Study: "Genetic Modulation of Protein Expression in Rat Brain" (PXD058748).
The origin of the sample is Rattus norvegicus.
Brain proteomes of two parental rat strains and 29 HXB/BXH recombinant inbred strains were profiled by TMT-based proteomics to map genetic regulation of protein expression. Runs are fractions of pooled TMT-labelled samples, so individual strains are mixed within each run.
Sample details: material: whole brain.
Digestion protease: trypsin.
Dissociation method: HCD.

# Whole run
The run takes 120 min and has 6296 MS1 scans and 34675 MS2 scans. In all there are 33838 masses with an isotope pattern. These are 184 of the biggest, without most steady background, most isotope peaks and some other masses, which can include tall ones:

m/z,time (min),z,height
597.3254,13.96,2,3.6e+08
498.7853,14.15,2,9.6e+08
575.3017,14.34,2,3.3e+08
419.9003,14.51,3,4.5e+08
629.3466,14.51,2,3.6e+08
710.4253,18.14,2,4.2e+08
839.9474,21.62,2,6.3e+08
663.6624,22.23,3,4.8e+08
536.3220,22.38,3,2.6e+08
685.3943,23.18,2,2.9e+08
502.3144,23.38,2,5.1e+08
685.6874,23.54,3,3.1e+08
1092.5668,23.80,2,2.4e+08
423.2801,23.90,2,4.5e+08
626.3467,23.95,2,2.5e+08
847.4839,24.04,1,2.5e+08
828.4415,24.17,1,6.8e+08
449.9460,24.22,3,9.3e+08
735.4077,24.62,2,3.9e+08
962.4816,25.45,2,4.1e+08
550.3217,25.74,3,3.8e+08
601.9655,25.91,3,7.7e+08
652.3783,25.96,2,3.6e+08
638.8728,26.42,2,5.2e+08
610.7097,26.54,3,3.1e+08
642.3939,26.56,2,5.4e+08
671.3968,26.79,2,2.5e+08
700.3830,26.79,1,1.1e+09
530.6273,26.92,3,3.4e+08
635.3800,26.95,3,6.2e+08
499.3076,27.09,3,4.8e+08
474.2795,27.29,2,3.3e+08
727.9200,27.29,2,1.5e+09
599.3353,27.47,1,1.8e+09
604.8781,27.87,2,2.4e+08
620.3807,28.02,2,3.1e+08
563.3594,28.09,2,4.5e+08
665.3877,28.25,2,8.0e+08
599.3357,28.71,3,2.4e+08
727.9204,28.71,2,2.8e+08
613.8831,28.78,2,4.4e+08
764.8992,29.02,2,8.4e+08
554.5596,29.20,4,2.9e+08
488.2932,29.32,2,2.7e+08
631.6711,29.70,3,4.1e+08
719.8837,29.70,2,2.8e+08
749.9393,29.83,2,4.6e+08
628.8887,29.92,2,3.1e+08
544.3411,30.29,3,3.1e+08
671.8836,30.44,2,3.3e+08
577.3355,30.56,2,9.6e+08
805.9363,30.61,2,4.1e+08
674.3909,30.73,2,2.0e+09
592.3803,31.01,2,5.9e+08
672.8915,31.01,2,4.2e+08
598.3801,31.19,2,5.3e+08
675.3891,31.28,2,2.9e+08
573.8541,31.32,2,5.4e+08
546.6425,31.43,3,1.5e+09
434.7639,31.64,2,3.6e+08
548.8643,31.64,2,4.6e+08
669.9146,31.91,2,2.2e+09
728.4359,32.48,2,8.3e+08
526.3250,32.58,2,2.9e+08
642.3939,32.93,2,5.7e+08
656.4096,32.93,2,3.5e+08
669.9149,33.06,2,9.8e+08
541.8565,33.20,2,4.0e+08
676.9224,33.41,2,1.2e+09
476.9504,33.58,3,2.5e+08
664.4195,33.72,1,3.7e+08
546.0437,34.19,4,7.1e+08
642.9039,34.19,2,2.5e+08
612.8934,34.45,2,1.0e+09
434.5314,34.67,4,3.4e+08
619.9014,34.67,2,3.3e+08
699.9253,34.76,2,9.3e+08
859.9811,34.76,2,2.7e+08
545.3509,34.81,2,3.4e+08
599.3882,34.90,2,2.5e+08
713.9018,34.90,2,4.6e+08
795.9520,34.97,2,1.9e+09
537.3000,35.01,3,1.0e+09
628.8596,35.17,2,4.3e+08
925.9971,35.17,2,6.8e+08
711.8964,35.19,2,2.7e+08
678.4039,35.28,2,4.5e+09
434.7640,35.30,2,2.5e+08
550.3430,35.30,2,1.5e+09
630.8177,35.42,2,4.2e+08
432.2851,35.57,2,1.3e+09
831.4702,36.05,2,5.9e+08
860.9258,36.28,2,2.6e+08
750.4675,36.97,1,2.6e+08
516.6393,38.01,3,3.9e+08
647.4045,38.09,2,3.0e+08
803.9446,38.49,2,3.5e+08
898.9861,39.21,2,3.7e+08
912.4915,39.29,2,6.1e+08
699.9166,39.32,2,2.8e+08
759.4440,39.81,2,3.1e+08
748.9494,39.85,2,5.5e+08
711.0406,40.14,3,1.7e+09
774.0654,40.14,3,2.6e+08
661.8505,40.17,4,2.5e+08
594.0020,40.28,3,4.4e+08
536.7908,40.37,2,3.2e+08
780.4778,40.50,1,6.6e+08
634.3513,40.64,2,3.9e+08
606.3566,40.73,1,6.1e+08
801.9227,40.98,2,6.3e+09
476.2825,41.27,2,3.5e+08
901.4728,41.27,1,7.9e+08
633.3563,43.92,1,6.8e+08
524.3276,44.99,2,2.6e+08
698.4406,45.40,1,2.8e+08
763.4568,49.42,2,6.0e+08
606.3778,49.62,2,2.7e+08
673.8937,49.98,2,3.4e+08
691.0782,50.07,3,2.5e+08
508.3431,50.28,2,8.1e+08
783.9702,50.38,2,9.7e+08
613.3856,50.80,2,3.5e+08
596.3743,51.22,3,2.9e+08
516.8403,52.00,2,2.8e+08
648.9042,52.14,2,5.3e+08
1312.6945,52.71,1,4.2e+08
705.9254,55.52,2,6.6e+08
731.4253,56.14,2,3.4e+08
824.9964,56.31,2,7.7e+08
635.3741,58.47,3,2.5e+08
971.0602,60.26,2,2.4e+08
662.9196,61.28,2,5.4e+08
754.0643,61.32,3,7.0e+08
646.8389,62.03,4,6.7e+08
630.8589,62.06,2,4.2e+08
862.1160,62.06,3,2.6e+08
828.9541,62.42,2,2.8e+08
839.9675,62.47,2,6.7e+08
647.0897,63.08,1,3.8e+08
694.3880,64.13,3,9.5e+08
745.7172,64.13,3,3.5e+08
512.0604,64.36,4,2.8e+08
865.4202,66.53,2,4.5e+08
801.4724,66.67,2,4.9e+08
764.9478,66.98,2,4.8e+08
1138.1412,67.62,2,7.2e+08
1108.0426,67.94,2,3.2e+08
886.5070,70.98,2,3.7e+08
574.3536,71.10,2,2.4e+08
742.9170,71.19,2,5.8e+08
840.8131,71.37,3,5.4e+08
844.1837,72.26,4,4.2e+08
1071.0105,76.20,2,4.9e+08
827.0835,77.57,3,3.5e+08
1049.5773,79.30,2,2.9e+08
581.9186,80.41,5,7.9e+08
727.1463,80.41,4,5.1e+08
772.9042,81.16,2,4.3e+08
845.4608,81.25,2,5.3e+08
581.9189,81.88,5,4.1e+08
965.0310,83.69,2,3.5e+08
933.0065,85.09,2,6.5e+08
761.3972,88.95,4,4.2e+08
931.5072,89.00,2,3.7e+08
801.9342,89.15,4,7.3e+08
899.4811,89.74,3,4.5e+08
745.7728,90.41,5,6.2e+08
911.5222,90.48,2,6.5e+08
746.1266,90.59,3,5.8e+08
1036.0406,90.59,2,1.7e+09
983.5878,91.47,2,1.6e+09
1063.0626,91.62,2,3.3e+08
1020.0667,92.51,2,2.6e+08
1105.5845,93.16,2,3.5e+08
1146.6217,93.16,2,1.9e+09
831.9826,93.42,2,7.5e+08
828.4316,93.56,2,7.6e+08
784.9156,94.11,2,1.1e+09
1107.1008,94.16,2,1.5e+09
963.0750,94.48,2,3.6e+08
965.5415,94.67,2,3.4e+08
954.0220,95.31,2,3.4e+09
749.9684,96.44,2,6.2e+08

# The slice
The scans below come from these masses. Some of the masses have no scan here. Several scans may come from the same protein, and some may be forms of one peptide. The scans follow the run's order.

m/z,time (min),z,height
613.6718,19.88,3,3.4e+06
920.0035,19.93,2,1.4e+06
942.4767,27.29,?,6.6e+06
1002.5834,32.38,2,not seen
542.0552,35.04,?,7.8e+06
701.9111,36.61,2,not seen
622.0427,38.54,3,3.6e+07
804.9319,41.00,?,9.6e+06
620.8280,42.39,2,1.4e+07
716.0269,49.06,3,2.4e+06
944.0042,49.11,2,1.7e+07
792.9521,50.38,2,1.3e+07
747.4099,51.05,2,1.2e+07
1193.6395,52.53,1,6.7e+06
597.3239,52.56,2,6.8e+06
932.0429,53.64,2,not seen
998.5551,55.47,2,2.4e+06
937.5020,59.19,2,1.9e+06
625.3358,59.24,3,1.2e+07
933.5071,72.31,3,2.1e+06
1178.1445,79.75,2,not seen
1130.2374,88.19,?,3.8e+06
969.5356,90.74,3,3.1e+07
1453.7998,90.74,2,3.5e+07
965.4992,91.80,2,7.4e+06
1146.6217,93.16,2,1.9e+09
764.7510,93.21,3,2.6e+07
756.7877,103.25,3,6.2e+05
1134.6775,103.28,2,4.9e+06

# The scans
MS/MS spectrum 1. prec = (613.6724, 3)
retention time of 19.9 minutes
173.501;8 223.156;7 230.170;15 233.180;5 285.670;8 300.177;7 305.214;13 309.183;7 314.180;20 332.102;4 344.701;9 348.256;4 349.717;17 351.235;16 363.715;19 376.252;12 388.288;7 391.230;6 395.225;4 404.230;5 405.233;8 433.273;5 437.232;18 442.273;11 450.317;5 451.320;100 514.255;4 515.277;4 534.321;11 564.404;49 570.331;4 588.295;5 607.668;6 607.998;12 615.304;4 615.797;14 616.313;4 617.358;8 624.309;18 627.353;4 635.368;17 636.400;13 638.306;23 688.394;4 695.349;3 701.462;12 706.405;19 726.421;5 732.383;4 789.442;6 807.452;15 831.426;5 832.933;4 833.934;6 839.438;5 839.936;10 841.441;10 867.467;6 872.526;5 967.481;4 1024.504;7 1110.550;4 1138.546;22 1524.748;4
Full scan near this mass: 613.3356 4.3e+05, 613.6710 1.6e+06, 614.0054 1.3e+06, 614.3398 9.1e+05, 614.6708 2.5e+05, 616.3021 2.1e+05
Fragment ions:
* 451.32 = y1
* 564.40 = y2
* 701.46 = y3
* 351.24 = y3^2
* 872.53 = y5
* 732.38 = y11^2
* 376.25 = b1
* 433.27 = b2
* 534.32 = b3
* 635.37 = b4
* 706.41 = b5
* 807.45 = b6
* 967.48 = b7
* 1024.50 = b8
* 1138.55 = b9
* 638.31 = b10^2
* 617.36 = b4-H2O
* 688.39 = b5-H2O
* 789.44 = b6-H2O
* 348.26 = a1
* 1110.55 = a9
* 607.67 = parent-H2O^3
* 608.00 = parent-NH3^3
* 332.10 = int C[Carbamidomethyl]GN
* 305.21 = tag ion
Sequence: [TMTpro]-AGTTATC[Carbamidomethyl]GNHIK[TMTpro] (prob. 99%)
From: Coronin-7 (Coro7, O35828)

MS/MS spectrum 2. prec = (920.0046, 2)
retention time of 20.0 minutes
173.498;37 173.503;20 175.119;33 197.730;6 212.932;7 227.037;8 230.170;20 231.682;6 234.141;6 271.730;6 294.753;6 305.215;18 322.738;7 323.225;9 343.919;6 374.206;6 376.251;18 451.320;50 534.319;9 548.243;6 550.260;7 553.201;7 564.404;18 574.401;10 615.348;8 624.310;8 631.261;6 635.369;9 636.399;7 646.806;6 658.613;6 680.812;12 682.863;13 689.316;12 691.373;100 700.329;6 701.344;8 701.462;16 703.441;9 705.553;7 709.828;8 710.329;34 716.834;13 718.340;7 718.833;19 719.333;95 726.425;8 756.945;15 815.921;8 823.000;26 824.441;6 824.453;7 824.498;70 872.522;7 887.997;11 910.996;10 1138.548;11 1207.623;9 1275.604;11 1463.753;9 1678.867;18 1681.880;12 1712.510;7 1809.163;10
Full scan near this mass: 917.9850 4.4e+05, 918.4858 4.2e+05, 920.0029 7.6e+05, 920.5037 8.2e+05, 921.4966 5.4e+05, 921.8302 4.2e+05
The same neutral mass as scan 1, in a different charge state and at about the same time. The peaks in common include that scan's b1, b3, b4, b9, y1, y2, y3 and y5.
Fragment ions:
* 451.32 = y1
* 564.40 = y2
* 701.46 = y3
* 872.52 = y5
* 1463.75 = y11
* 376.25 = b1
* 534.32 = b3
* 635.37 = b4
* 1138.55 = b9
* 1275.60 = b10
* 911.00 = parent-H2O^2
* 305.22 = tag ion
Sequence: [TMTpro]-AGTTATC[Carbamidomethyl]GNHIK[TMTpro] (prob. 99%)
From: Coronin-7 (Coro7, O35828)

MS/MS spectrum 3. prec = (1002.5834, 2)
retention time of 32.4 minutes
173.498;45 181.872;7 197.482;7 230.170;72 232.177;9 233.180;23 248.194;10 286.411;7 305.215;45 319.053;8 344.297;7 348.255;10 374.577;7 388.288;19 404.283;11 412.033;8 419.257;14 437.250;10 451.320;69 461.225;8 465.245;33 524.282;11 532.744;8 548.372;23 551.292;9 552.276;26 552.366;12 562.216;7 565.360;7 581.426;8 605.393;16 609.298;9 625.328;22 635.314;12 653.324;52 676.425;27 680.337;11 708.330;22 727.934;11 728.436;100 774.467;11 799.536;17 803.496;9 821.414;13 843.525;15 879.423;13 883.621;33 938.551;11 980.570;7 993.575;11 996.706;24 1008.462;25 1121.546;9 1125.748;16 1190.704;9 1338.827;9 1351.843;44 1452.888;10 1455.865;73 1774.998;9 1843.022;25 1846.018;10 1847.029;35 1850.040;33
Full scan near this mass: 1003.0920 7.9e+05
Fragment ions:
* 451.32 = y1
* 883.62 = y2
* 996.71 = y3
* 1125.75 = y4
* 1351.84 = y6
* 676.43 = y6^2
* 1452.89 = y7
* 465.25 = b1
* 552.28 = b2
* 653.32 = b3
* 879.42 = b5
* 1008.46 = b6
* 1121.55 = b7
* 635.31 = b3-H2O
* 437.25 = a1
* 524.28 = a2
* 625.33 = a3
* 993.58 = parent-H2O^2
* 305.22 = tag ion
Sequence: [TMTpro]-C[Carbamidomethyl]STPEEIK[TMTpro]K[TMTpro] (prob. 99%)
From: Destrin (Dstn, Q7M0E3)

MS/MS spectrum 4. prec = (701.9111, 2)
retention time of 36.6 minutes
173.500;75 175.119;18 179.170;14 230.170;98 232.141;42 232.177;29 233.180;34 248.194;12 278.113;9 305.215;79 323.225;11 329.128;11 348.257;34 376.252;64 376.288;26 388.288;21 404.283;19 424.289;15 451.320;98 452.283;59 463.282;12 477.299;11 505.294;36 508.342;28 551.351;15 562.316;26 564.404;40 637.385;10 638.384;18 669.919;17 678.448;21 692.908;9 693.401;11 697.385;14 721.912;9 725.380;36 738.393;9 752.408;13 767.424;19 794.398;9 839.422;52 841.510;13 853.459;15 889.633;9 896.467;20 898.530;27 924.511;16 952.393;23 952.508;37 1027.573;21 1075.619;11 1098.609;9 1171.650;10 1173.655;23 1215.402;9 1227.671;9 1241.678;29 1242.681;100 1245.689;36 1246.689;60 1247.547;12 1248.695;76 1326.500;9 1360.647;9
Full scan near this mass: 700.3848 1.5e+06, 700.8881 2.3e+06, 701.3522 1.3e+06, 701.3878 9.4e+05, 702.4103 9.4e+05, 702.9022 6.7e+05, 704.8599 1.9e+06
Fragment ions:
* 451.32 = y1
* 564.40 = y2
* 678.45 = y3
* 841.51 = y4
* 898.53 = y5
* 1027.57 = y6
* 376.25 = b1
* 505.29 = b2
* 562.32 = b3
* 725.38 = b4
* 839.42 = b5
* 952.51 = b6
* 348.26 = a1
* 477.30 = a2
* 697.39 = a4
* 924.51 = a6
* 692.91 = parent-H2O^2
* 693.40 = parent-NH3^2
* 305.22 = tag ion
Sequence: [TMTpro]-AEGYNLK[TMTpro] (prob. 99%)
From: Serine/threonine-protein phosphatase 2A 55 kDa regulatory subunit B delta isoform (Ppp2r2d, P56932)

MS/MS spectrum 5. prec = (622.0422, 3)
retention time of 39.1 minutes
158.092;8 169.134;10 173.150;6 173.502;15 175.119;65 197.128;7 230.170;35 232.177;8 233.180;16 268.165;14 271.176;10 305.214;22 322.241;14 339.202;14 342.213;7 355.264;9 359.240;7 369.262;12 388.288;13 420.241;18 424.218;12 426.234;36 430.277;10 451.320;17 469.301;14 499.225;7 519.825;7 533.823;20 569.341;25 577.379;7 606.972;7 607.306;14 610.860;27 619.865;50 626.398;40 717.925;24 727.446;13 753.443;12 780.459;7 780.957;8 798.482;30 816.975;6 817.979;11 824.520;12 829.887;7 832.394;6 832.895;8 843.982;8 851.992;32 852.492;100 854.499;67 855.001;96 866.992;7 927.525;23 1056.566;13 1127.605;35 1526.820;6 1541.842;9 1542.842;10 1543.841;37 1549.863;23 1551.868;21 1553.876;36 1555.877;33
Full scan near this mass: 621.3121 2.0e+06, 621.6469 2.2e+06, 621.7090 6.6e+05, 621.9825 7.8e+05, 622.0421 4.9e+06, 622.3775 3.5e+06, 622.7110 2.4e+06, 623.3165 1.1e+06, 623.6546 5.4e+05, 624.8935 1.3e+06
Fragment ions:
* 175.12 = y1
* 359.24 = y3
* 430.28 = y4
* 626.40 = y6
* 727.45 = y7
* 798.48 = y8
* 927.53 = y9
* 1056.57 = y10
* 1127.61 = y11
* 369.26 = b1^2
* 469.30 = b3^2
* 533.82 = b4^2
* 569.34 = b5^2
* 619.87 = b6^2
* 717.93 = b8^2
* 753.44 = b9^2
* 158.09 = y1-NH3
* 271.18 = y2-NH3
* 342.21 = y3-NH3
* 610.86 = b6-H2O^2
* 268.17 = int PVA
* 339.20 = int PVAA
* 305.21 = tag ion
Sequence: [TMTpro]-K[TMTpro]AEEATPVAALR (prob. 99%)
From: Erythrocyte membrane protein band 4.1-like 3 (Epb41l3, A6KF70)

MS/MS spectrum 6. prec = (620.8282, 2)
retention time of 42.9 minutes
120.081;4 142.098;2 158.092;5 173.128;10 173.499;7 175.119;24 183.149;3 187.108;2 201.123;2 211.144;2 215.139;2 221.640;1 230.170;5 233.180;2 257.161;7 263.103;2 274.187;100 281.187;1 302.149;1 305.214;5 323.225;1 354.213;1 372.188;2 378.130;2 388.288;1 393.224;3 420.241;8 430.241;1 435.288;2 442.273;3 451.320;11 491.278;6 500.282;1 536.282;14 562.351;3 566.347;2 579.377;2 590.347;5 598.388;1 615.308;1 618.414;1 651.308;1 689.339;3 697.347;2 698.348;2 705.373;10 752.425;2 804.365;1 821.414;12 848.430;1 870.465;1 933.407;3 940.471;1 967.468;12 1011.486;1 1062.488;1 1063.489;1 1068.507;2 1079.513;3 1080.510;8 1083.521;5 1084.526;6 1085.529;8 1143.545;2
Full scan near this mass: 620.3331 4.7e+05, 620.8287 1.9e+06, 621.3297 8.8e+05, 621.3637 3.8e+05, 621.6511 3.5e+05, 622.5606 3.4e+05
Fragment ions:
* 175.12 = y1
* 274.19 = y2
* 536.28 = y4
* 651.31 = y5
* 821.41 = y7
* 420.24 = b1
* 491.28 = b2
* 590.35 = b3
* 705.37 = b4
* 967.47 = b6
* 158.09 = y1-NH3
* 257.16 = y2-NH3
* 372.19 = y3-NH3
* 562.35 = a3
* 263.10 = int DF
* 378.13 = int DFD
* 120.08 = immonium F
* 305.21 = tag ion
Sequence: [TMTpro]-DAVDFDVR (prob. 99%)
From: Brefeldin A-inhibited guanine nucleotide-exchange protein 1 (Arfgef1, D4A631)

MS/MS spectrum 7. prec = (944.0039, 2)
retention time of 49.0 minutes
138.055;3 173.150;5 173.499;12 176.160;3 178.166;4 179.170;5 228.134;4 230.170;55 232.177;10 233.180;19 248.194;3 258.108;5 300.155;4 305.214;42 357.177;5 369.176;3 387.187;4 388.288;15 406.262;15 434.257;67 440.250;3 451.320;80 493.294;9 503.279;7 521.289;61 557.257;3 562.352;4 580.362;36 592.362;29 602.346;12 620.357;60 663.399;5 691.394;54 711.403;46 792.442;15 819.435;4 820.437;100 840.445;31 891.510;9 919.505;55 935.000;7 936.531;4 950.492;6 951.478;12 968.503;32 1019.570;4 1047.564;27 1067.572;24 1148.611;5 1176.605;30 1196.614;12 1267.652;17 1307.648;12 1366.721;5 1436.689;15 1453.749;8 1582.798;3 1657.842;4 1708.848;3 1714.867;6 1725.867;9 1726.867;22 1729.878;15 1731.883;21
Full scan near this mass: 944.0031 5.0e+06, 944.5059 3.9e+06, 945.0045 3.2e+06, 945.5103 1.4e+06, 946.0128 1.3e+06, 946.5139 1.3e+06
Fragment ions:
* 451.32 = y1
* 580.36 = y2
* 711.40 = y3
* 840.45 = y4
* 968.50 = y5
* 1067.57 = y6
* 1196.61 = y7
* 1267.65 = y8
* 1366.72 = y9
* 1453.75 = y10
* 434.26 = b1
* 521.29 = b2
* 620.36 = b3
* 691.39 = b4
* 820.44 = b5
* 919.51 = b6
* 1047.56 = b7
* 1176.61 = b8
* 1307.65 = b9
* 1436.69 = b10
* 562.35 = y2-H2O
* 950.49 = y5-H2O
* 951.48 = y5-NH3
* 503.28 = b2-H2O
* 602.35 = b3-H2O
* 406.26 = a1
* 493.29 = a2
* 592.36 = a3
* 663.40 = a4
* 792.44 = a5
* 891.51 = a6
* 1019.57 = a7
* 1148.61 = a8
* 935.00 = parent-H2O^2
* 228.13 = int VQ
* 258.11 = int QE
* 300.16 = int VAE
* 357.18 = int EVQ
* 387.19 = int SVAE
* 305.21 = tag ion
Sequence: [TMTpro]-ESVAEVQEMEK[TMTpro] (prob. 99%)
From: IQ motif and SEC7 domain-containing protein 1 (Iqsec1, A0A0G2JUG7)

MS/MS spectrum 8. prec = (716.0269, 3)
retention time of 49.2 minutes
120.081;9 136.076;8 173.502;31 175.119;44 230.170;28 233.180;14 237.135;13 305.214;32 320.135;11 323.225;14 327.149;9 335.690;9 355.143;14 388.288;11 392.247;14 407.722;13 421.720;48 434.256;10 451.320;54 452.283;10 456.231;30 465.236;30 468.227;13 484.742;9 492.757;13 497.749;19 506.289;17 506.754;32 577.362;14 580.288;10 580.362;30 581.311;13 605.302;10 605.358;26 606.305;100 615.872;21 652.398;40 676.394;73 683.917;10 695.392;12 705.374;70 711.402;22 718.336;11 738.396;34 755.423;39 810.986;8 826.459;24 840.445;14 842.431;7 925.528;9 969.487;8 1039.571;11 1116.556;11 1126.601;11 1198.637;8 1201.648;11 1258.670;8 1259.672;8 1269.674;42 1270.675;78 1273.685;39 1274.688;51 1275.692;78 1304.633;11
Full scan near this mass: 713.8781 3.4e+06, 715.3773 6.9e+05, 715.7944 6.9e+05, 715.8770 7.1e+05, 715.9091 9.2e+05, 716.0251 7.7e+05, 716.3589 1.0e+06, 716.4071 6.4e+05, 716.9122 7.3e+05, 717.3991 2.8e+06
Fragment ions:
* 451.32 = y1
* 580.36 = y2
* 711.40 = y3
* 840.45 = y4
* 969.49 = y5
* 1116.56 = y6
* 1304.63 = y8
* 434.26 = b1
* 606.31 = b3
* 705.37 = b4
* 842.43 = b5
* 421.72 = b5^2
* 465.24 = b6^2
* 718.34 = b10^2
* 456.23 = b6-H2O^2
* 506.75 = b7-H2O^2
* 580.29 = b8-H2O^2
* 120.08 = immonium F
* 305.21 = tag ion
Sequence: [TMTpro]-EGDVHSTFEEMEK[TMTpro] (prob. 99%)
From: 3-oxoacyl-[acyl-carrier-protein] reductase (Cbr4, Q7TS56)

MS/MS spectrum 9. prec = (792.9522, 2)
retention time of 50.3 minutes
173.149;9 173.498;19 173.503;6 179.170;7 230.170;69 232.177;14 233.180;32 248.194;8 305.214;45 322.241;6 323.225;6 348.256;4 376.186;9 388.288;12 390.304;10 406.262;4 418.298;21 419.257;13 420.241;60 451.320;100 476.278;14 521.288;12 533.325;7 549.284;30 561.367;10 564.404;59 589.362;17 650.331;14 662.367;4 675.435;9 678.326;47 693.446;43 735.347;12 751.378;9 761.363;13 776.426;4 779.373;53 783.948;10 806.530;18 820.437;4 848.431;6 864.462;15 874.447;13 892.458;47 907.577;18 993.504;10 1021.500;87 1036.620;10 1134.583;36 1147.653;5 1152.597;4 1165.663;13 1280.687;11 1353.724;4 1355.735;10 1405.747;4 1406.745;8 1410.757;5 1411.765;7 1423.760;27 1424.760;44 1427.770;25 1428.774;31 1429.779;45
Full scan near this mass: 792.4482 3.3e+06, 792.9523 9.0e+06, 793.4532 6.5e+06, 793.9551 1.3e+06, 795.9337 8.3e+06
Fragment ions:
* 451.32 = y1
* 564.40 = y2
* 693.45 = y3
* 806.53 = y4
* 907.58 = y5
* 1036.62 = y6
* 1165.66 = y7
* 420.24 = b1
* 549.28 = b2
* 678.33 = b3
* 779.37 = b4
* 892.46 = b5
* 1021.50 = b6
* 1134.58 = b7
* 675.44 = y3-H2O
* 1147.65 = y7-H2O
* 761.36 = b4-H2O
* 874.45 = b5-H2O
* 521.29 = a2
* 650.33 = a3
* 751.38 = a4
* 864.46 = a5
* 993.50 = a6
* 783.95 = parent-H2O^2
* 305.21 = tag ion
Sequence: [TMTpro]-DEETLELK[TMTpro] (prob. 99%)
From: Kinesin-like protein (Kif3b, A0ABK0LAF7)

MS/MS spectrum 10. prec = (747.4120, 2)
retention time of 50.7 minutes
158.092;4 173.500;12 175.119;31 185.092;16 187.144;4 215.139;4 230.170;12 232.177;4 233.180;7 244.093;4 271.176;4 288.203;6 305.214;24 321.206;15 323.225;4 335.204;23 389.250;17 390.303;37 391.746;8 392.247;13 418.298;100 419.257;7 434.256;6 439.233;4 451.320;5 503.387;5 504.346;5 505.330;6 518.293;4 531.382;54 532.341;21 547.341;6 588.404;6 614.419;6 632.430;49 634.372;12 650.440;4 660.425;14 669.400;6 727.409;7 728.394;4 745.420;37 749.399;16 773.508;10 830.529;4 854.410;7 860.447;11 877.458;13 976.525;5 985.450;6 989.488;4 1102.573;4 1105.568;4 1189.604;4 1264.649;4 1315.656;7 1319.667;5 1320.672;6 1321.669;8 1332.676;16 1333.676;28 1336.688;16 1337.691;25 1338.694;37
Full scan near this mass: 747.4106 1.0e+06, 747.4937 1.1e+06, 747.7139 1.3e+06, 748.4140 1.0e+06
Fragment ions:
* 175.12 = y1
* 288.20 = y2
* 389.25 = y3
* 518.29 = y4
* 745.42 = y6
* 860.45 = y7
* 989.49 = y8
* 1102.57 = y9
* 392.25 = b1
* 505.33 = b2
* 634.37 = b3
* 749.40 = b4
* 877.46 = b5
* 976.53 = b6
* 1105.57 = b7
* 158.09 = y1-NH3
* 271.18 = y2-NH3
* 727.41 = y6-H2O
* 728.39 = y6-NH3
* 305.21 = tag ion
Sequence: [TMTpro]-SLEDQVETLR (prob. 99%)
From: Glucosidase 2 subunit beta (Prkcsh, F7EM53)

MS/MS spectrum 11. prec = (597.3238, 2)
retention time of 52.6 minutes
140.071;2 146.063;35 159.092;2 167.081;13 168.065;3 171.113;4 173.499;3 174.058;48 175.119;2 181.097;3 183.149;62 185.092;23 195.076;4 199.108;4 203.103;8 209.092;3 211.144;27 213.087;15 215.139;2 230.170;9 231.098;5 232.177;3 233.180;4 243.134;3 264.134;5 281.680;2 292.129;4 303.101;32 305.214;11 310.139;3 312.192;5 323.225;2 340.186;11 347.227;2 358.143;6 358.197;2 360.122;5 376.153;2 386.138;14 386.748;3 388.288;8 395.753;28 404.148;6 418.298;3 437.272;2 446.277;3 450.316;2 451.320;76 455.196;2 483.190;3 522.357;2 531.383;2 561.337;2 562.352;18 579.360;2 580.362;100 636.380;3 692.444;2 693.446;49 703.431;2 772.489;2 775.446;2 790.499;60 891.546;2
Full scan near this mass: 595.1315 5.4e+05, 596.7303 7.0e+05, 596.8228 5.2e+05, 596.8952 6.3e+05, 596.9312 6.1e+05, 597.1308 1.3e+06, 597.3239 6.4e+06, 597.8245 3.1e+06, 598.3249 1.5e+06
Fragment ions:
* 451.32 = y1
* 580.36 = y2
* 693.45 = y3
* 790.50 = y4
* 395.75 = y4^2
* 891.55 = y5
* 446.28 = y5^2
* 174.06 = b1
* 303.10 = b2
* 404.15 = b3
* 562.35 = y2-H2O
* 772.49 = y4-H2O
* 386.75 = y4-H2O^2
* 437.27 = y5-H2O^2
* 386.14 = b3-H2O
* 483.19 = b4-H2O
* 146.06 = a1
* 376.15 = a3
* 171.11 = int TP-CO
* 181.10 = int TP-H2O
* 183.15 = int PL-CO
* 199.11 = int TP
* 203.10 = int ET-CO
* 211.14 = int PL
* 213.09 = int ET-H2O
* 215.14 = int LE-CO
* 231.10 = int ET
* 243.13 = int LE
* 312.19 = int TPL
* 340.19 = int PLE
* 305.21 = tag ion
Sequence: [Acetyl]-METPLEK[TMTpro] (prob. 99%)
From: Protein S100-A5 (S100a5, P63083)

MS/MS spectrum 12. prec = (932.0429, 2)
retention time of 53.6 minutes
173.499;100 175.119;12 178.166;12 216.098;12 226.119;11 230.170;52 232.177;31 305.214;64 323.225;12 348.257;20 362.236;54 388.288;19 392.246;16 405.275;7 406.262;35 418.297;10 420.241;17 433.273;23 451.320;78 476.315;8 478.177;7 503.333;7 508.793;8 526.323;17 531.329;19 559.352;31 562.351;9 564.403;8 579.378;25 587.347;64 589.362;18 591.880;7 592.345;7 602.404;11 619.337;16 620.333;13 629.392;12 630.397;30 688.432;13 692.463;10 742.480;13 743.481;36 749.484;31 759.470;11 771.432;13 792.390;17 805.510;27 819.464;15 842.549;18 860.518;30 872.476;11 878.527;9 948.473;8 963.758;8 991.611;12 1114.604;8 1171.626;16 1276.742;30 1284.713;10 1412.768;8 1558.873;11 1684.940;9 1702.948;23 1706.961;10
Fragment ions:
* 451.32 = y1
* 579.38 = y2
* 692.46 = y3
* 749.48 = y4
* 878.53 = y5
* 991.61 = y6
* 1276.74 = y9
* 362.24 = b1
* 587.35 = b3
* 771.43 = b5
* 872.48 = b6
* 1114.60 = b8
* 1171.63 = b9
* 1284.71 = b10
* 1412.77 = b11
* 562.35 = y2-NH3
* 860.52 = y5-H2O
* 559.35 = a3
* 305.21 = tag ion
Sequence: [TMTpro]-GPQPSTLEGLQK[TMTpro] (prob. 99%)
From: Erythrocyte membrane protein band 4.1-like 3 (Epb41l3, A0A8I6AAL7)

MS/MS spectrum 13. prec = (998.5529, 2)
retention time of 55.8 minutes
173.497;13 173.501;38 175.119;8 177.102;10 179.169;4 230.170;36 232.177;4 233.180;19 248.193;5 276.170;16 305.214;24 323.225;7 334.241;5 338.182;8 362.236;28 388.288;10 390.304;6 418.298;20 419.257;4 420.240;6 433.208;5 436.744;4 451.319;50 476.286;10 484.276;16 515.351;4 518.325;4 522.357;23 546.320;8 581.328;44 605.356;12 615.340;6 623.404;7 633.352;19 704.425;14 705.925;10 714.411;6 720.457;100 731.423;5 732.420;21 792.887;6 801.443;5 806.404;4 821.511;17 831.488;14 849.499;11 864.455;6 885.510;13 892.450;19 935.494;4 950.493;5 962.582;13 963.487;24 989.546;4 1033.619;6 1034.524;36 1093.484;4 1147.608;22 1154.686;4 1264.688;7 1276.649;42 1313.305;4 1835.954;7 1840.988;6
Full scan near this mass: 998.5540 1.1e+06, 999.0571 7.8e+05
Fragment ions:
* 451.32 = y1
* 522.36 = y2
* 623.40 = y3
* 720.46 = y4
* 849.50 = y5
* 962.58 = y6
* 1033.62 = y7
* 1264.69 = y9
* 362.24 = b1
* 546.32 = b3
* 633.35 = b4
* 732.42 = b5
* 892.45 = b6
* 963.49 = b7
* 1034.52 = b8
* 1147.61 = b9
* 1276.65 = b10
* 831.49 = y5-H2O
* 615.34 = b4-H2O
* 714.41 = b5-H2O
* 334.24 = a1
* 518.33 = a3
* 605.36 = a4
* 704.43 = a5
* 864.46 = a6
* 935.49 = a7
* 989.55 = parent-H2O^2
* 305.21 = tag ion
Sequence: [TMTpro]-GPSSVC[Carbamidomethyl]AALEPTAK[TMTpro] (prob. 99%)
From: Nuclear receptor coactivator 7 (Ncoa7, F1LWN1)

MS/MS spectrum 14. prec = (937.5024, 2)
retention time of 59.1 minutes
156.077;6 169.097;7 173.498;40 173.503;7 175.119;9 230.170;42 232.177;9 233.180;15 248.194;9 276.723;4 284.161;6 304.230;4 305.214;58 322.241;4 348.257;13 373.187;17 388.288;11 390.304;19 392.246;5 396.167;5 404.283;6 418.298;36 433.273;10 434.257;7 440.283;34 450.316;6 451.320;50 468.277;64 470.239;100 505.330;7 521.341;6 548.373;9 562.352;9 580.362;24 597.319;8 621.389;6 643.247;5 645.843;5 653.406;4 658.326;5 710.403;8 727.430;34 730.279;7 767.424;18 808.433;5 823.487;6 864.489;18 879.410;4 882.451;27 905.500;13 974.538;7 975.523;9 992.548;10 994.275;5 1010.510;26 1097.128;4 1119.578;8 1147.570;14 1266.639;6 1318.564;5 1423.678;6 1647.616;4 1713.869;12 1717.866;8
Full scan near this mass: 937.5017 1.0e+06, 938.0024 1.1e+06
Fragment ions:
* 451.32 = y1
* 580.36 = y2
* 727.43 = y3
* 864.49 = y4
* 992.55 = y5
* 418.30 = b1
* 505.33 = b2
* 767.42 = b4
* 882.45 = b5
* 1010.51 = b6
* 1147.57 = b7
* 1423.68 = b9
* 562.35 = y2-H2O
* 710.40 = y3-NH3
* 974.54 = y5-H2O
* 975.52 = y5-NH3
* 390.30 = a1
* 1119.58 = a7
* 305.21 = tag ion
Sequence: [TMTpro]-ISFDDQHFEK[TMTpro] (prob. 99%)
From: Kinesin-like protein KIF1A (Kif1a, F1M4A4)

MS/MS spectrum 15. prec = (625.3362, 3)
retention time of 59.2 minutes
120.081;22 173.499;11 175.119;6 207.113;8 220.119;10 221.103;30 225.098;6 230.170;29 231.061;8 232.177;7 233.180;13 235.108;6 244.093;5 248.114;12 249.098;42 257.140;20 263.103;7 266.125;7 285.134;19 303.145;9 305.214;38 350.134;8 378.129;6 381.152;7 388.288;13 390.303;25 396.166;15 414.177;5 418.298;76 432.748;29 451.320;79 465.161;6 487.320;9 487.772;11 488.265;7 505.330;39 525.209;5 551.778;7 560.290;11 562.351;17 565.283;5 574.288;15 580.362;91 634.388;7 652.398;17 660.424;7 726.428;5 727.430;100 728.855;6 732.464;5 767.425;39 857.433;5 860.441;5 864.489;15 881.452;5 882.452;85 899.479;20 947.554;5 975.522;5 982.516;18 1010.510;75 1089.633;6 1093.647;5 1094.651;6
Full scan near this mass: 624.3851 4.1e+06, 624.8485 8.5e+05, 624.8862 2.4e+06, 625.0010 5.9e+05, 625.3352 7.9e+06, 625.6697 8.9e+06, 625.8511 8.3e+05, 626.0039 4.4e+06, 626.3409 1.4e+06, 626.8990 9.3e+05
Same neutral mass as scan 14, at another charge and at about the same time. The peaks in common include that scan's b2, b4, b5, b6, y1, y2, y3 and y4.
Fragment ions:
* 451.32 = y1
* 580.36 = y2
* 727.43 = y3
* 864.49 = y4
* 432.75 = y4^2
* 728.86 = y9^2
* 418.30 = b1
* 505.33 = b2
* 652.40 = b3
* 767.43 = b4
* 882.45 = b5
* 1010.51 = b6
* 574.29 = b7^2
* 562.35 = y2-H2O
* 975.52 = y5-NH3
* 487.77 = y5-H2O^2
* 488.27 = y5-NH3^2
* 487.32 = b2-H2O
* 634.39 = b3-H2O
* 565.28 = b7-H2O^2
* 390.30 = a1
* 982.52 = a6
* 207.11 = int SF-CO
* 231.06 = int DD
* 235.11 = int SF
* 244.09 = int DQ
* 257.14 = int HF-CO
* 263.10 = int FD
* 266.13 = int QH
* 285.13 = int HF
* 350.13 = int SFD
* 378.13 = int FDD
* 381.15 = int DQH
* 396.17 = int HFE-H2O
* 414.18 = int HFE
* 465.16 = int SFDD
* 120.08 = immonium F
* 305.21 = tag ion
Sequence: [TMTpro]-ISFDDQHFEK[TMTpro] (prob. 99%)
From: Kinesin-like protein KIF1A (Kif1a, F1M4A4)

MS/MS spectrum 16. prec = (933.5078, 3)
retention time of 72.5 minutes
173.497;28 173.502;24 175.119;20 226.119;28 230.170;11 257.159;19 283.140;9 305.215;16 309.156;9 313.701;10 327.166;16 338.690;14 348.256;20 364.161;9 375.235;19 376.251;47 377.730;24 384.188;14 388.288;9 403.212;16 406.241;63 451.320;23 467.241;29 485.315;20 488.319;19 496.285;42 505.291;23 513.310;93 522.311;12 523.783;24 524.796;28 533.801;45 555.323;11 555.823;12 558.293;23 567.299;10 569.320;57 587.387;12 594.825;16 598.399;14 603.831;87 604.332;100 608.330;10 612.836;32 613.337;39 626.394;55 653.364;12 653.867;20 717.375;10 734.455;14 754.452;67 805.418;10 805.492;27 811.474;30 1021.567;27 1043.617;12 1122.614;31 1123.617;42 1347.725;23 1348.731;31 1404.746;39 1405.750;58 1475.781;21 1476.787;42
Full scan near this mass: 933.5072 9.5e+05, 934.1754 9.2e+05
Fragment ions:
* 175.12 = y1
* 375.24 = y3
* 488.32 = y4
* 587.39 = y5
* 734.46 = y6
* 805.49 = y7
* 1021.57 = y9
* 1122.61 = y10
* 1347.73 = y12
* 1404.75 = y13
* 1475.78 = y14
* 376.25 = b1
* 513.31 = b2
* 257.16 = b2^2
* 626.39 = b3
* 313.70 = b3^2
* 754.45 = b4
* 377.73 = b4^2
* 811.47 = b5
* 406.24 = b5^2
* 505.29 = b7^2
* 533.80 = b8^2
* 569.32 = b9^2
* 612.84 = b10^2
* 496.29 = b7-H2O^2
* 524.80 = b8-H2O^2
* 603.83 = b10-H2O^2
* 653.36 = b11-H2O^2
* 348.26 = a1
* 485.32 = a2
* 598.40 = a3
* 226.12 = int PQ
* 283.14 = int QGP
* 309.16 = int PQT-H2O
* 327.17 = int PQT
* 384.19 = int QGPT
* 305.22 = tag ion
* 604.33 = b10-H2O^2 13C
* 613.34 = b10^2 13C
* 1123.62 = y10 13C
* 1348.73 = y12 13C
* 1405.75 = y13 13C
Sequence: [TMTpro]-AHLQGPTGASVAGPQTSEAFVITVR (prob. 99%)
From: Chondroitin sulfate proteoglycan 4 (Cspg4, Q00657)

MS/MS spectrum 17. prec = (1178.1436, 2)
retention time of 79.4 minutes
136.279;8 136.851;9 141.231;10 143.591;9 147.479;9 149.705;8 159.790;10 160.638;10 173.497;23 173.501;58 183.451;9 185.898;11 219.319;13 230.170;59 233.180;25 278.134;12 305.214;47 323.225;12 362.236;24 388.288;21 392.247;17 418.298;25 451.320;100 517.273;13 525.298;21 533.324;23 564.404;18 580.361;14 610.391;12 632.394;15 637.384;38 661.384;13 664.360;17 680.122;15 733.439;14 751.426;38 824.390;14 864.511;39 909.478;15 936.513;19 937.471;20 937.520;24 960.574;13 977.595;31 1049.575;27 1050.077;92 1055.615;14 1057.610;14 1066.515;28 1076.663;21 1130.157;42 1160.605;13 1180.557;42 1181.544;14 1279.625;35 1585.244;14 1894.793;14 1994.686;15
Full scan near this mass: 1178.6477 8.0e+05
Fragment ions:
* 451.32 = y1
* 580.36 = y2
* 637.38 = y3
* 751.43 = y4
* 864.51 = y5
* 977.60 = y6
* 1076.66 = y7
* 392.25 = b1
* 664.36 = b4
* 824.39 = b5
* 937.47 = b6
* 1066.52 = b7
* 1180.56 = b8
* 1279.63 = b9
* 960.57 = y6-NH3
* 909.48 = a6
* 305.21 = tag ion
Sequence: [TMTpro]-SGTNC[Carbamidomethyl]LENVVILNGEK[TMTpro] (prob. 99%)
From: Brefeldin A-inhibited guanine nucleotide-exchange protein 1 (Arfgef1, D4A631)

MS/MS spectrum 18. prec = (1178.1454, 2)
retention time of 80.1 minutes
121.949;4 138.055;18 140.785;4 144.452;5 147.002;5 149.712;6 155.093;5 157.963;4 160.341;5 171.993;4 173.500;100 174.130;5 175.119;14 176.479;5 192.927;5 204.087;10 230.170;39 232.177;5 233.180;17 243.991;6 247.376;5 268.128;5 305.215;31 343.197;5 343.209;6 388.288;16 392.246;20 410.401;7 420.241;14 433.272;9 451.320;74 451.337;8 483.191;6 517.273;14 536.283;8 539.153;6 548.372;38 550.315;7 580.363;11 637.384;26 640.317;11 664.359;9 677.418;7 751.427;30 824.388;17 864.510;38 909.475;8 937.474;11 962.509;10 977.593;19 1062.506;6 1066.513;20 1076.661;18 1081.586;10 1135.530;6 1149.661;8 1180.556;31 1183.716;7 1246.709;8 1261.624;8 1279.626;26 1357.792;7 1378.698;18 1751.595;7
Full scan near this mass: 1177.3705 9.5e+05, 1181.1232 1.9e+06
The same precursor as scan 17. Recurring here: scan 17's b9, y1, y2, y3, y4, y5, y6 and y7.
Fragment ions:
* 451.32 = y1
* 580.36 = y2
* 637.38 = y3
* 751.43 = y4
* 864.51 = y5
* 977.59 = y6
* 1076.66 = y7
* 392.25 = b1
* 550.32 = b3
* 664.36 = b4
* 824.39 = b5
* 937.47 = b6
* 1066.51 = b7
* 1180.56 = b8
* 1279.63 = b9
* 1378.70 = b10
* 1261.62 = b9-H2O
* 909.48 = a6
* 305.22 = tag ion
Sequence: [TMTpro]-SGTNC[Carbamidomethyl]LENVVILNGEK[TMTpro] (prob. 99%)
From: Brefeldin A-inhibited guanine nucleotide-exchange protein 1 (Arfgef1, D4A631)

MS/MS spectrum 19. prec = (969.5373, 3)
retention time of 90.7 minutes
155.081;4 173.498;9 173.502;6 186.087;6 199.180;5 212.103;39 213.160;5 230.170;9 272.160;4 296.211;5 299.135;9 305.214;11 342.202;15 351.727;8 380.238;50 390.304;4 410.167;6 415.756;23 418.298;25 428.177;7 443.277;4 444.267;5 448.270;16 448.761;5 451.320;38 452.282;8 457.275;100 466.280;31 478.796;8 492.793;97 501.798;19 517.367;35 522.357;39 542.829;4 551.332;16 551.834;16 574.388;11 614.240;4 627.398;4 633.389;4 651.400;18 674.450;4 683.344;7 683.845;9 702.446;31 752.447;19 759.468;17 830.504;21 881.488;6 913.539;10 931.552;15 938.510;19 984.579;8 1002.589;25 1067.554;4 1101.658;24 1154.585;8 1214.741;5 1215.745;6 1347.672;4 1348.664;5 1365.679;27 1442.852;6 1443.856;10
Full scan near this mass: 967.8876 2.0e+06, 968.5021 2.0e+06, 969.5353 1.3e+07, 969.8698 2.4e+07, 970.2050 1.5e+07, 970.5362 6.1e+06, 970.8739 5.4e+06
Fragment ions:
* 451.32 = y1
* 522.36 = y2
* 651.40 = y3
* 752.45 = y4
* 881.49 = y5
* 938.51 = y6
* 1067.55 = y7
* 1154.59 = y8
* 1365.68 = y10
* 683.34 = y10^2
* 418.30 = b1
* 517.37 = b2
* 574.39 = b3
* 702.45 = b4
* 759.47 = b5
* 830.50 = b6
* 931.55 = b7
* 1002.59 = b8
* 1101.66 = b9
* 1214.74 = b10
* 1442.85 = b12
* 633.39 = y3-H2O
* 1347.67 = y10-H2O
* 1348.66 = y10-NH3
* 913.54 = b7-H2O
* 984.58 = b8-H2O
* 390.30 = a1
* 674.45 = a4
* 186.09 = int GQ
* 212.10 = int PN
* 213.16 = int VL
* 272.16 = int TAV
* 299.14 = int PNS
* 342.20 = int LLD
* 428.18 = int PNSE
* 614.24 = int PNSEGE
* 305.21 = tag ion
* 683.85 = y10^2 13C
* 1215.75 = b10 13C
* 1443.86 = b12 13C
Sequence: [TMTpro]-LVGQGATAVLLDVPNSEGETEAK[TMTpro] (prob. 99%)
From: 3-hydroxyacyl-CoA dehydrogenase type-2 (Hsd17b10, O70351)

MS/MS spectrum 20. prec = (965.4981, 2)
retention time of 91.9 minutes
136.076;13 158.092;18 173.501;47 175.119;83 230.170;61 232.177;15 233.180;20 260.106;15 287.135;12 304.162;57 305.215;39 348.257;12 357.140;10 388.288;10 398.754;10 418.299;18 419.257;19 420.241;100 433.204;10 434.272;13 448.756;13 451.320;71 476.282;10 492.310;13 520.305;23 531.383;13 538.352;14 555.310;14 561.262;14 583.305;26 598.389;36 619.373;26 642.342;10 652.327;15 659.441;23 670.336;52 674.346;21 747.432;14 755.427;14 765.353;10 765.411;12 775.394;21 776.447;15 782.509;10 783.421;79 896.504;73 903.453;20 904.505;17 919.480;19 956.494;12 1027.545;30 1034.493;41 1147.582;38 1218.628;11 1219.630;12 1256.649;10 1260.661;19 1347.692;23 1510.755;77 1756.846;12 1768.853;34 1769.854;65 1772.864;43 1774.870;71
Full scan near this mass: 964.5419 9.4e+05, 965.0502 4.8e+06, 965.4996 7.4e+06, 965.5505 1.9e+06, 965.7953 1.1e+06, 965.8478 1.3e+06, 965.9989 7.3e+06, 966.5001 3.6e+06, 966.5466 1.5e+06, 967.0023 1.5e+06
Fragment ions:
* 175.12 = y1
* 304.16 = y2
* 433.20 = y3
* 561.26 = y4
* 674.35 = y5
* 775.39 = y6
* 903.45 = y7
* 1034.49 = y8
* 1147.58 = y9
* 1260.66 = y10
* 1347.69 = y11
* 1510.76 = y12
* 420.24 = b1
* 583.31 = b2
* 670.34 = b3
* 783.42 = b4
* 896.50 = b5
* 1027.55 = b6
* 1256.65 = b8
* 158.09 = y1-NH3
* 287.14 = y2-NH3
* 652.33 = b3-H2O
* 765.41 = b4-H2O
* 555.31 = a2
* 642.34 = a3
* 755.43 = a4
* 956.49 = parent-H2O^2
* 260.11 = int MQ
* 136.08 = immonium Y
* 305.22 = tag ion
Sequence: [TMTpro]-DYSLIMQTLQEER (prob. 99%)
From: Transmembrane and coiled-coil domain family 1 (Tmcc1, D3ZH14)

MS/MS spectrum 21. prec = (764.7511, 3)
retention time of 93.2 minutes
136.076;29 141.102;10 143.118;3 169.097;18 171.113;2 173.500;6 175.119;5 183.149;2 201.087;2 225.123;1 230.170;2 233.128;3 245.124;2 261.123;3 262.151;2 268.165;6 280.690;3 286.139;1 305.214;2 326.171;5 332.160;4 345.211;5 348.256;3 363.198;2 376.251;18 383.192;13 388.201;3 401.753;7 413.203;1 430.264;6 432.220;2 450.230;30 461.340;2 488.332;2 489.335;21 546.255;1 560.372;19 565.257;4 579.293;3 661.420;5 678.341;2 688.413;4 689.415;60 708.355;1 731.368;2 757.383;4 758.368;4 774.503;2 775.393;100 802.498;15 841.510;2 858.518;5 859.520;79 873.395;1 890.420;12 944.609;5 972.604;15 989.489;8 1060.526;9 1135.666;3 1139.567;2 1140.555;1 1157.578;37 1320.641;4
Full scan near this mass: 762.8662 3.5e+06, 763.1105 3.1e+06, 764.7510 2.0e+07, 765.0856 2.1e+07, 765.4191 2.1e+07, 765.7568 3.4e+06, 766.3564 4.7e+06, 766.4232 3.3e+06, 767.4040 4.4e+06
Fragment ions:
* 175.12 = y1
* 262.15 = y2
* 363.20 = y3
* 450.23 = y4
* 565.26 = y5
* 678.34 = y6
* 775.39 = y7
* 388.20 = y7^2
* 890.42 = y8
* 989.49 = y9
* 1060.53 = y10
* 1157.58 = y11
* 579.29 = y11^2
* 1320.64 = y12
* 376.25 = b1
* 489.34 = b2
* 560.37 = b3
* 689.42 = b4
* 802.50 = b5
* 859.52 = b6
* 972.60 = b7
* 1135.67 = b8
* 245.12 = y2-NH3
* 432.22 = y4-H2O
* 757.38 = y7-H2O
* 758.37 = y7-NH3
* 873.40 = y8-NH3
* 1139.57 = y11-H2O
* 1140.56 = y11-NH3
* 708.36 = y13-H2O^2
* 841.51 = b6-H2O
* 348.26 = a1
* 461.34 = a2
* 661.42 = a4
* 774.50 = a5
* 944.61 = a7
* 141.10 = int PA-CO
* 143.12 = int LG-CO
* 169.10 = int PA
* 171.11 = int LG
* 201.09 = int AE
* 233.13 = int YP-CO
* 261.12 = int YP
* 268.17 = int PAV
* 286.14 = int AVD
* 326.17 = int DPL
* 332.16 = int YPA
* 383.19 = int PAVD
* 413.20 = int PLDS
* 136.08 = immonium Y
* 305.21 = tag ion
Sequence: [TMTpro]-AIAELGIYPAVDPLDSTSR (prob. 99%)
From: ATP synthase F(1) complex catalytic subunit beta, mitochondrial (Atp5f1b, P10719)

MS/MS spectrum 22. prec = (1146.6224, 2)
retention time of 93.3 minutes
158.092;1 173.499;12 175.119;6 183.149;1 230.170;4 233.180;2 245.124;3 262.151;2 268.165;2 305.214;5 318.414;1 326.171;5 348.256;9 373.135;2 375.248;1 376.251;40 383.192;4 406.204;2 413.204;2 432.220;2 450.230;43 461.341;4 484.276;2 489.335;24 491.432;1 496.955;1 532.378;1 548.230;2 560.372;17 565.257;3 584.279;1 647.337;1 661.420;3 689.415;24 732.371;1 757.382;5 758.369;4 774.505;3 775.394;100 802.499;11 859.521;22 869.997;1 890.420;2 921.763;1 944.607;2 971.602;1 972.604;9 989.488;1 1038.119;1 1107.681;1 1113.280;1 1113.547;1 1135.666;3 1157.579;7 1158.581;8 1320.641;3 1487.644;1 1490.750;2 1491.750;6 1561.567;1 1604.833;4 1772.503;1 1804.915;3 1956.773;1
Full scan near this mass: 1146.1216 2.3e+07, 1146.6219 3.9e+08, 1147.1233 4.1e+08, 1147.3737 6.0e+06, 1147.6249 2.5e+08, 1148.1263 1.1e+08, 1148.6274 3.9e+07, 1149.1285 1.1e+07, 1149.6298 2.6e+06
Same neutral mass as scan 21, at another charge and at about the same time. Shared peaks include scan 21's y2, y4, y5, y7, y8, y9, y11 and y12.
Fragment ions:
* 175.12 = y1
* 262.15 = y2
* 450.23 = y4
* 565.26 = y5
* 775.39 = y7
* 890.42 = y8
* 989.49 = y9
* 1157.58 = y11
* 1320.64 = y12
* 1490.75 = y14
* 376.25 = b1
* 489.34 = b2
* 560.37 = b3
* 689.42 = b4
* 802.50 = b5
* 859.52 = b6
* 972.60 = b7
* 1135.67 = b8
* 158.09 = y1-NH3
* 245.12 = y2-NH3
* 432.22 = y4-H2O
* 548.23 = y5-NH3
* 757.38 = y7-H2O
* 758.37 = y7-NH3
* 348.26 = a1
* 461.34 = a2
* 532.38 = a3
* 661.42 = a4
* 774.51 = a5
* 944.61 = a7
* 268.17 = int PAV
* 326.17 = int DPL
* 383.19 = int PAVD
* 413.20 = int PLDS
* 305.21 = tag ion
* 1158.58 = y11 13C
Sequence: [TMTpro]-AIAELGIYPAVDPLDSTSR (prob. 99%)
From: ATP synthase F(1) complex catalytic subunit beta, mitochondrial (Atp5f1b, P10719)

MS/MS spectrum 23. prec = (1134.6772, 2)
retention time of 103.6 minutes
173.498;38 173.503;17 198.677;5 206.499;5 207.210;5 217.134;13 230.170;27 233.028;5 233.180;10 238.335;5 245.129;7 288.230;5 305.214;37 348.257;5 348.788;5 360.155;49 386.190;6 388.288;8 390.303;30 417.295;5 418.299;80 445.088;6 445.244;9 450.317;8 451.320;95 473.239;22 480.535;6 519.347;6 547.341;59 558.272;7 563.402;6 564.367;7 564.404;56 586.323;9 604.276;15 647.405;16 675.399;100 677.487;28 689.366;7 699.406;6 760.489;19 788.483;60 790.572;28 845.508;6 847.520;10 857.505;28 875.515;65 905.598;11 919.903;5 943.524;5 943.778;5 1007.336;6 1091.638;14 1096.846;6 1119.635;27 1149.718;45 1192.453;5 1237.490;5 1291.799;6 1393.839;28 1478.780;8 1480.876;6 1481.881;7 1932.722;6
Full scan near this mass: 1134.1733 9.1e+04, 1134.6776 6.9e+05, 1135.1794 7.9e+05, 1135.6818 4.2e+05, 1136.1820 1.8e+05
Fragment ions:
* 451.32 = y1
* 564.40 = y2
* 677.49 = y3
* 790.57 = y4
* 905.60 = y5
* 1149.72 = y7
* 1393.84 = y9
* 1480.88 = y10
* 418.30 = b1
* 547.34 = b2
* 675.40 = b3
* 788.48 = b4
* 875.52 = b5
* 1119.64 = b7
* 1478.78 = b10
* 857.51 = b5-H2O
* 390.30 = a1
* 519.35 = a2
* 647.41 = a3
* 760.49 = a4
* 847.52 = a5
* 1091.64 = a7
* 217.13 = int PF-CO
* 245.13 = int PF
* 360.16 = int PFD
* 445.24 = int LSPF
* 473.24 = int PFDL
* 586.32 = int PFDLL
* 604.28 = int PFPFD
* 699.41 = int PFDLLL
* 305.21 = tag ion
* 1481.88 = y10 13C
Sequence: [TMTpro]-IEQLSPFPFDLLLK[TMTpro] (prob. 99%)
From: 2-oxoglutarate dehydrogenase complex component E1 (Ogdh, Q5XI78)

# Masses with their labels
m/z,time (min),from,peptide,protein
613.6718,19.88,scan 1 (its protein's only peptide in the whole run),[TMTpro]-AGTTATC[Carbamidomethyl]GNHIK[TMTpro],Coro7 (rests on one peptide)
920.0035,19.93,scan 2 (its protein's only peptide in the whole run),[TMTpro]-AGTTATC[Carbamidomethyl]GNHIK[TMTpro],Coro7 (rests on one peptide)
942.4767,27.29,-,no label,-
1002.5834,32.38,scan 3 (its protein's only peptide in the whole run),[TMTpro]-C[Carbamidomethyl]STPEEIK[TMTpro]K[TMTpro],Dstn (rests on one peptide)
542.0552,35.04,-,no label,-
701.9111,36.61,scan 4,[TMTpro]-AEGYNLK[TMTpro],Ppp2r2d
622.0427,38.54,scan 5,[TMTpro]-K[TMTpro]AEEATPVAALR,Epb41l3
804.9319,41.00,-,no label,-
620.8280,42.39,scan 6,[TMTpro]-DAVDFDVR,Arfgef1
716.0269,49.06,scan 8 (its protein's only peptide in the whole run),[TMTpro]-EGDVHSTFEEMEK[TMTpro],Cbr4 (rests on one peptide)
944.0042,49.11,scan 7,[TMTpro]-ESVAEVQEMEK[TMTpro],Iqsec1
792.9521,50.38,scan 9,[TMTpro]-DEETLELK[TMTpro],Kif3b
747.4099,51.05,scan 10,[TMTpro]-SLEDQVETLR,Prkcsh
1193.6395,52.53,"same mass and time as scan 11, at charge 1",[Acetyl]-METPLEK[TMTpro],S100a5
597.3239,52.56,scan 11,[Acetyl]-METPLEK[TMTpro],S100a5
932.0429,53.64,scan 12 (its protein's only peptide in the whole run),[TMTpro]-GPQPSTLEGLQK[TMTpro],Epb41l3 (rests on one peptide)
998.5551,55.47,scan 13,[TMTpro]-GPSSVC[Carbamidomethyl]AALEPTAK[TMTpro],Ncoa7
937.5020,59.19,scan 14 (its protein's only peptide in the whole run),[TMTpro]-ISFDDQHFEK[TMTpro],Kif1a (rests on one peptide)
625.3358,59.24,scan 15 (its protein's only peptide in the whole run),[TMTpro]-ISFDDQHFEK[TMTpro],Kif1a (rests on one peptide)
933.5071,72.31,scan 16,[TMTpro]-AHLQGPTGASVAGPQTSEAFVITVR,Cspg4
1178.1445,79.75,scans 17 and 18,[TMTpro]-SGTNC[Carbamidomethyl]LENVVILNGEK[TMTpro],Arfgef1
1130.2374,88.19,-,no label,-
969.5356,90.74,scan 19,[TMTpro]-LVGQGATAVLLDVPNSEGETEAK[TMTpro],Hsd17b10
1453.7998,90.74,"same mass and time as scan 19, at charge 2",[TMTpro]-LVGQGATAVLLDVPNSEGETEAK[TMTpro],Hsd17b10
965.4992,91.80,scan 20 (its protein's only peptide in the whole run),[TMTpro]-DYSLIMQTLQEER,Tmcc1 (rests on one peptide)
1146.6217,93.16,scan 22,[TMTpro]-AIAELGIYPAVDPLDSTSR,Atp5f1b
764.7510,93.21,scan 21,[TMTpro]-AIAELGIYPAVDPLDSTSR,Atp5f1b
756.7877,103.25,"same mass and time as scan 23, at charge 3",[TMTpro]-IEQLSPFPFDLLLK[TMTpro],Ogdh
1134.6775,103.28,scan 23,[TMTpro]-IEQLSPFPFDLLLK[TMTpro],Ogdh

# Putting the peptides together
- Scans 6, 17 and 18: 2 peptides of Brefeldin A-inhibited guanine nucleotide-exchange protein 1 (Arfgef1, D4A631). These scans cover residues 1496-1511 and 1652-1659 of its 1846 residues.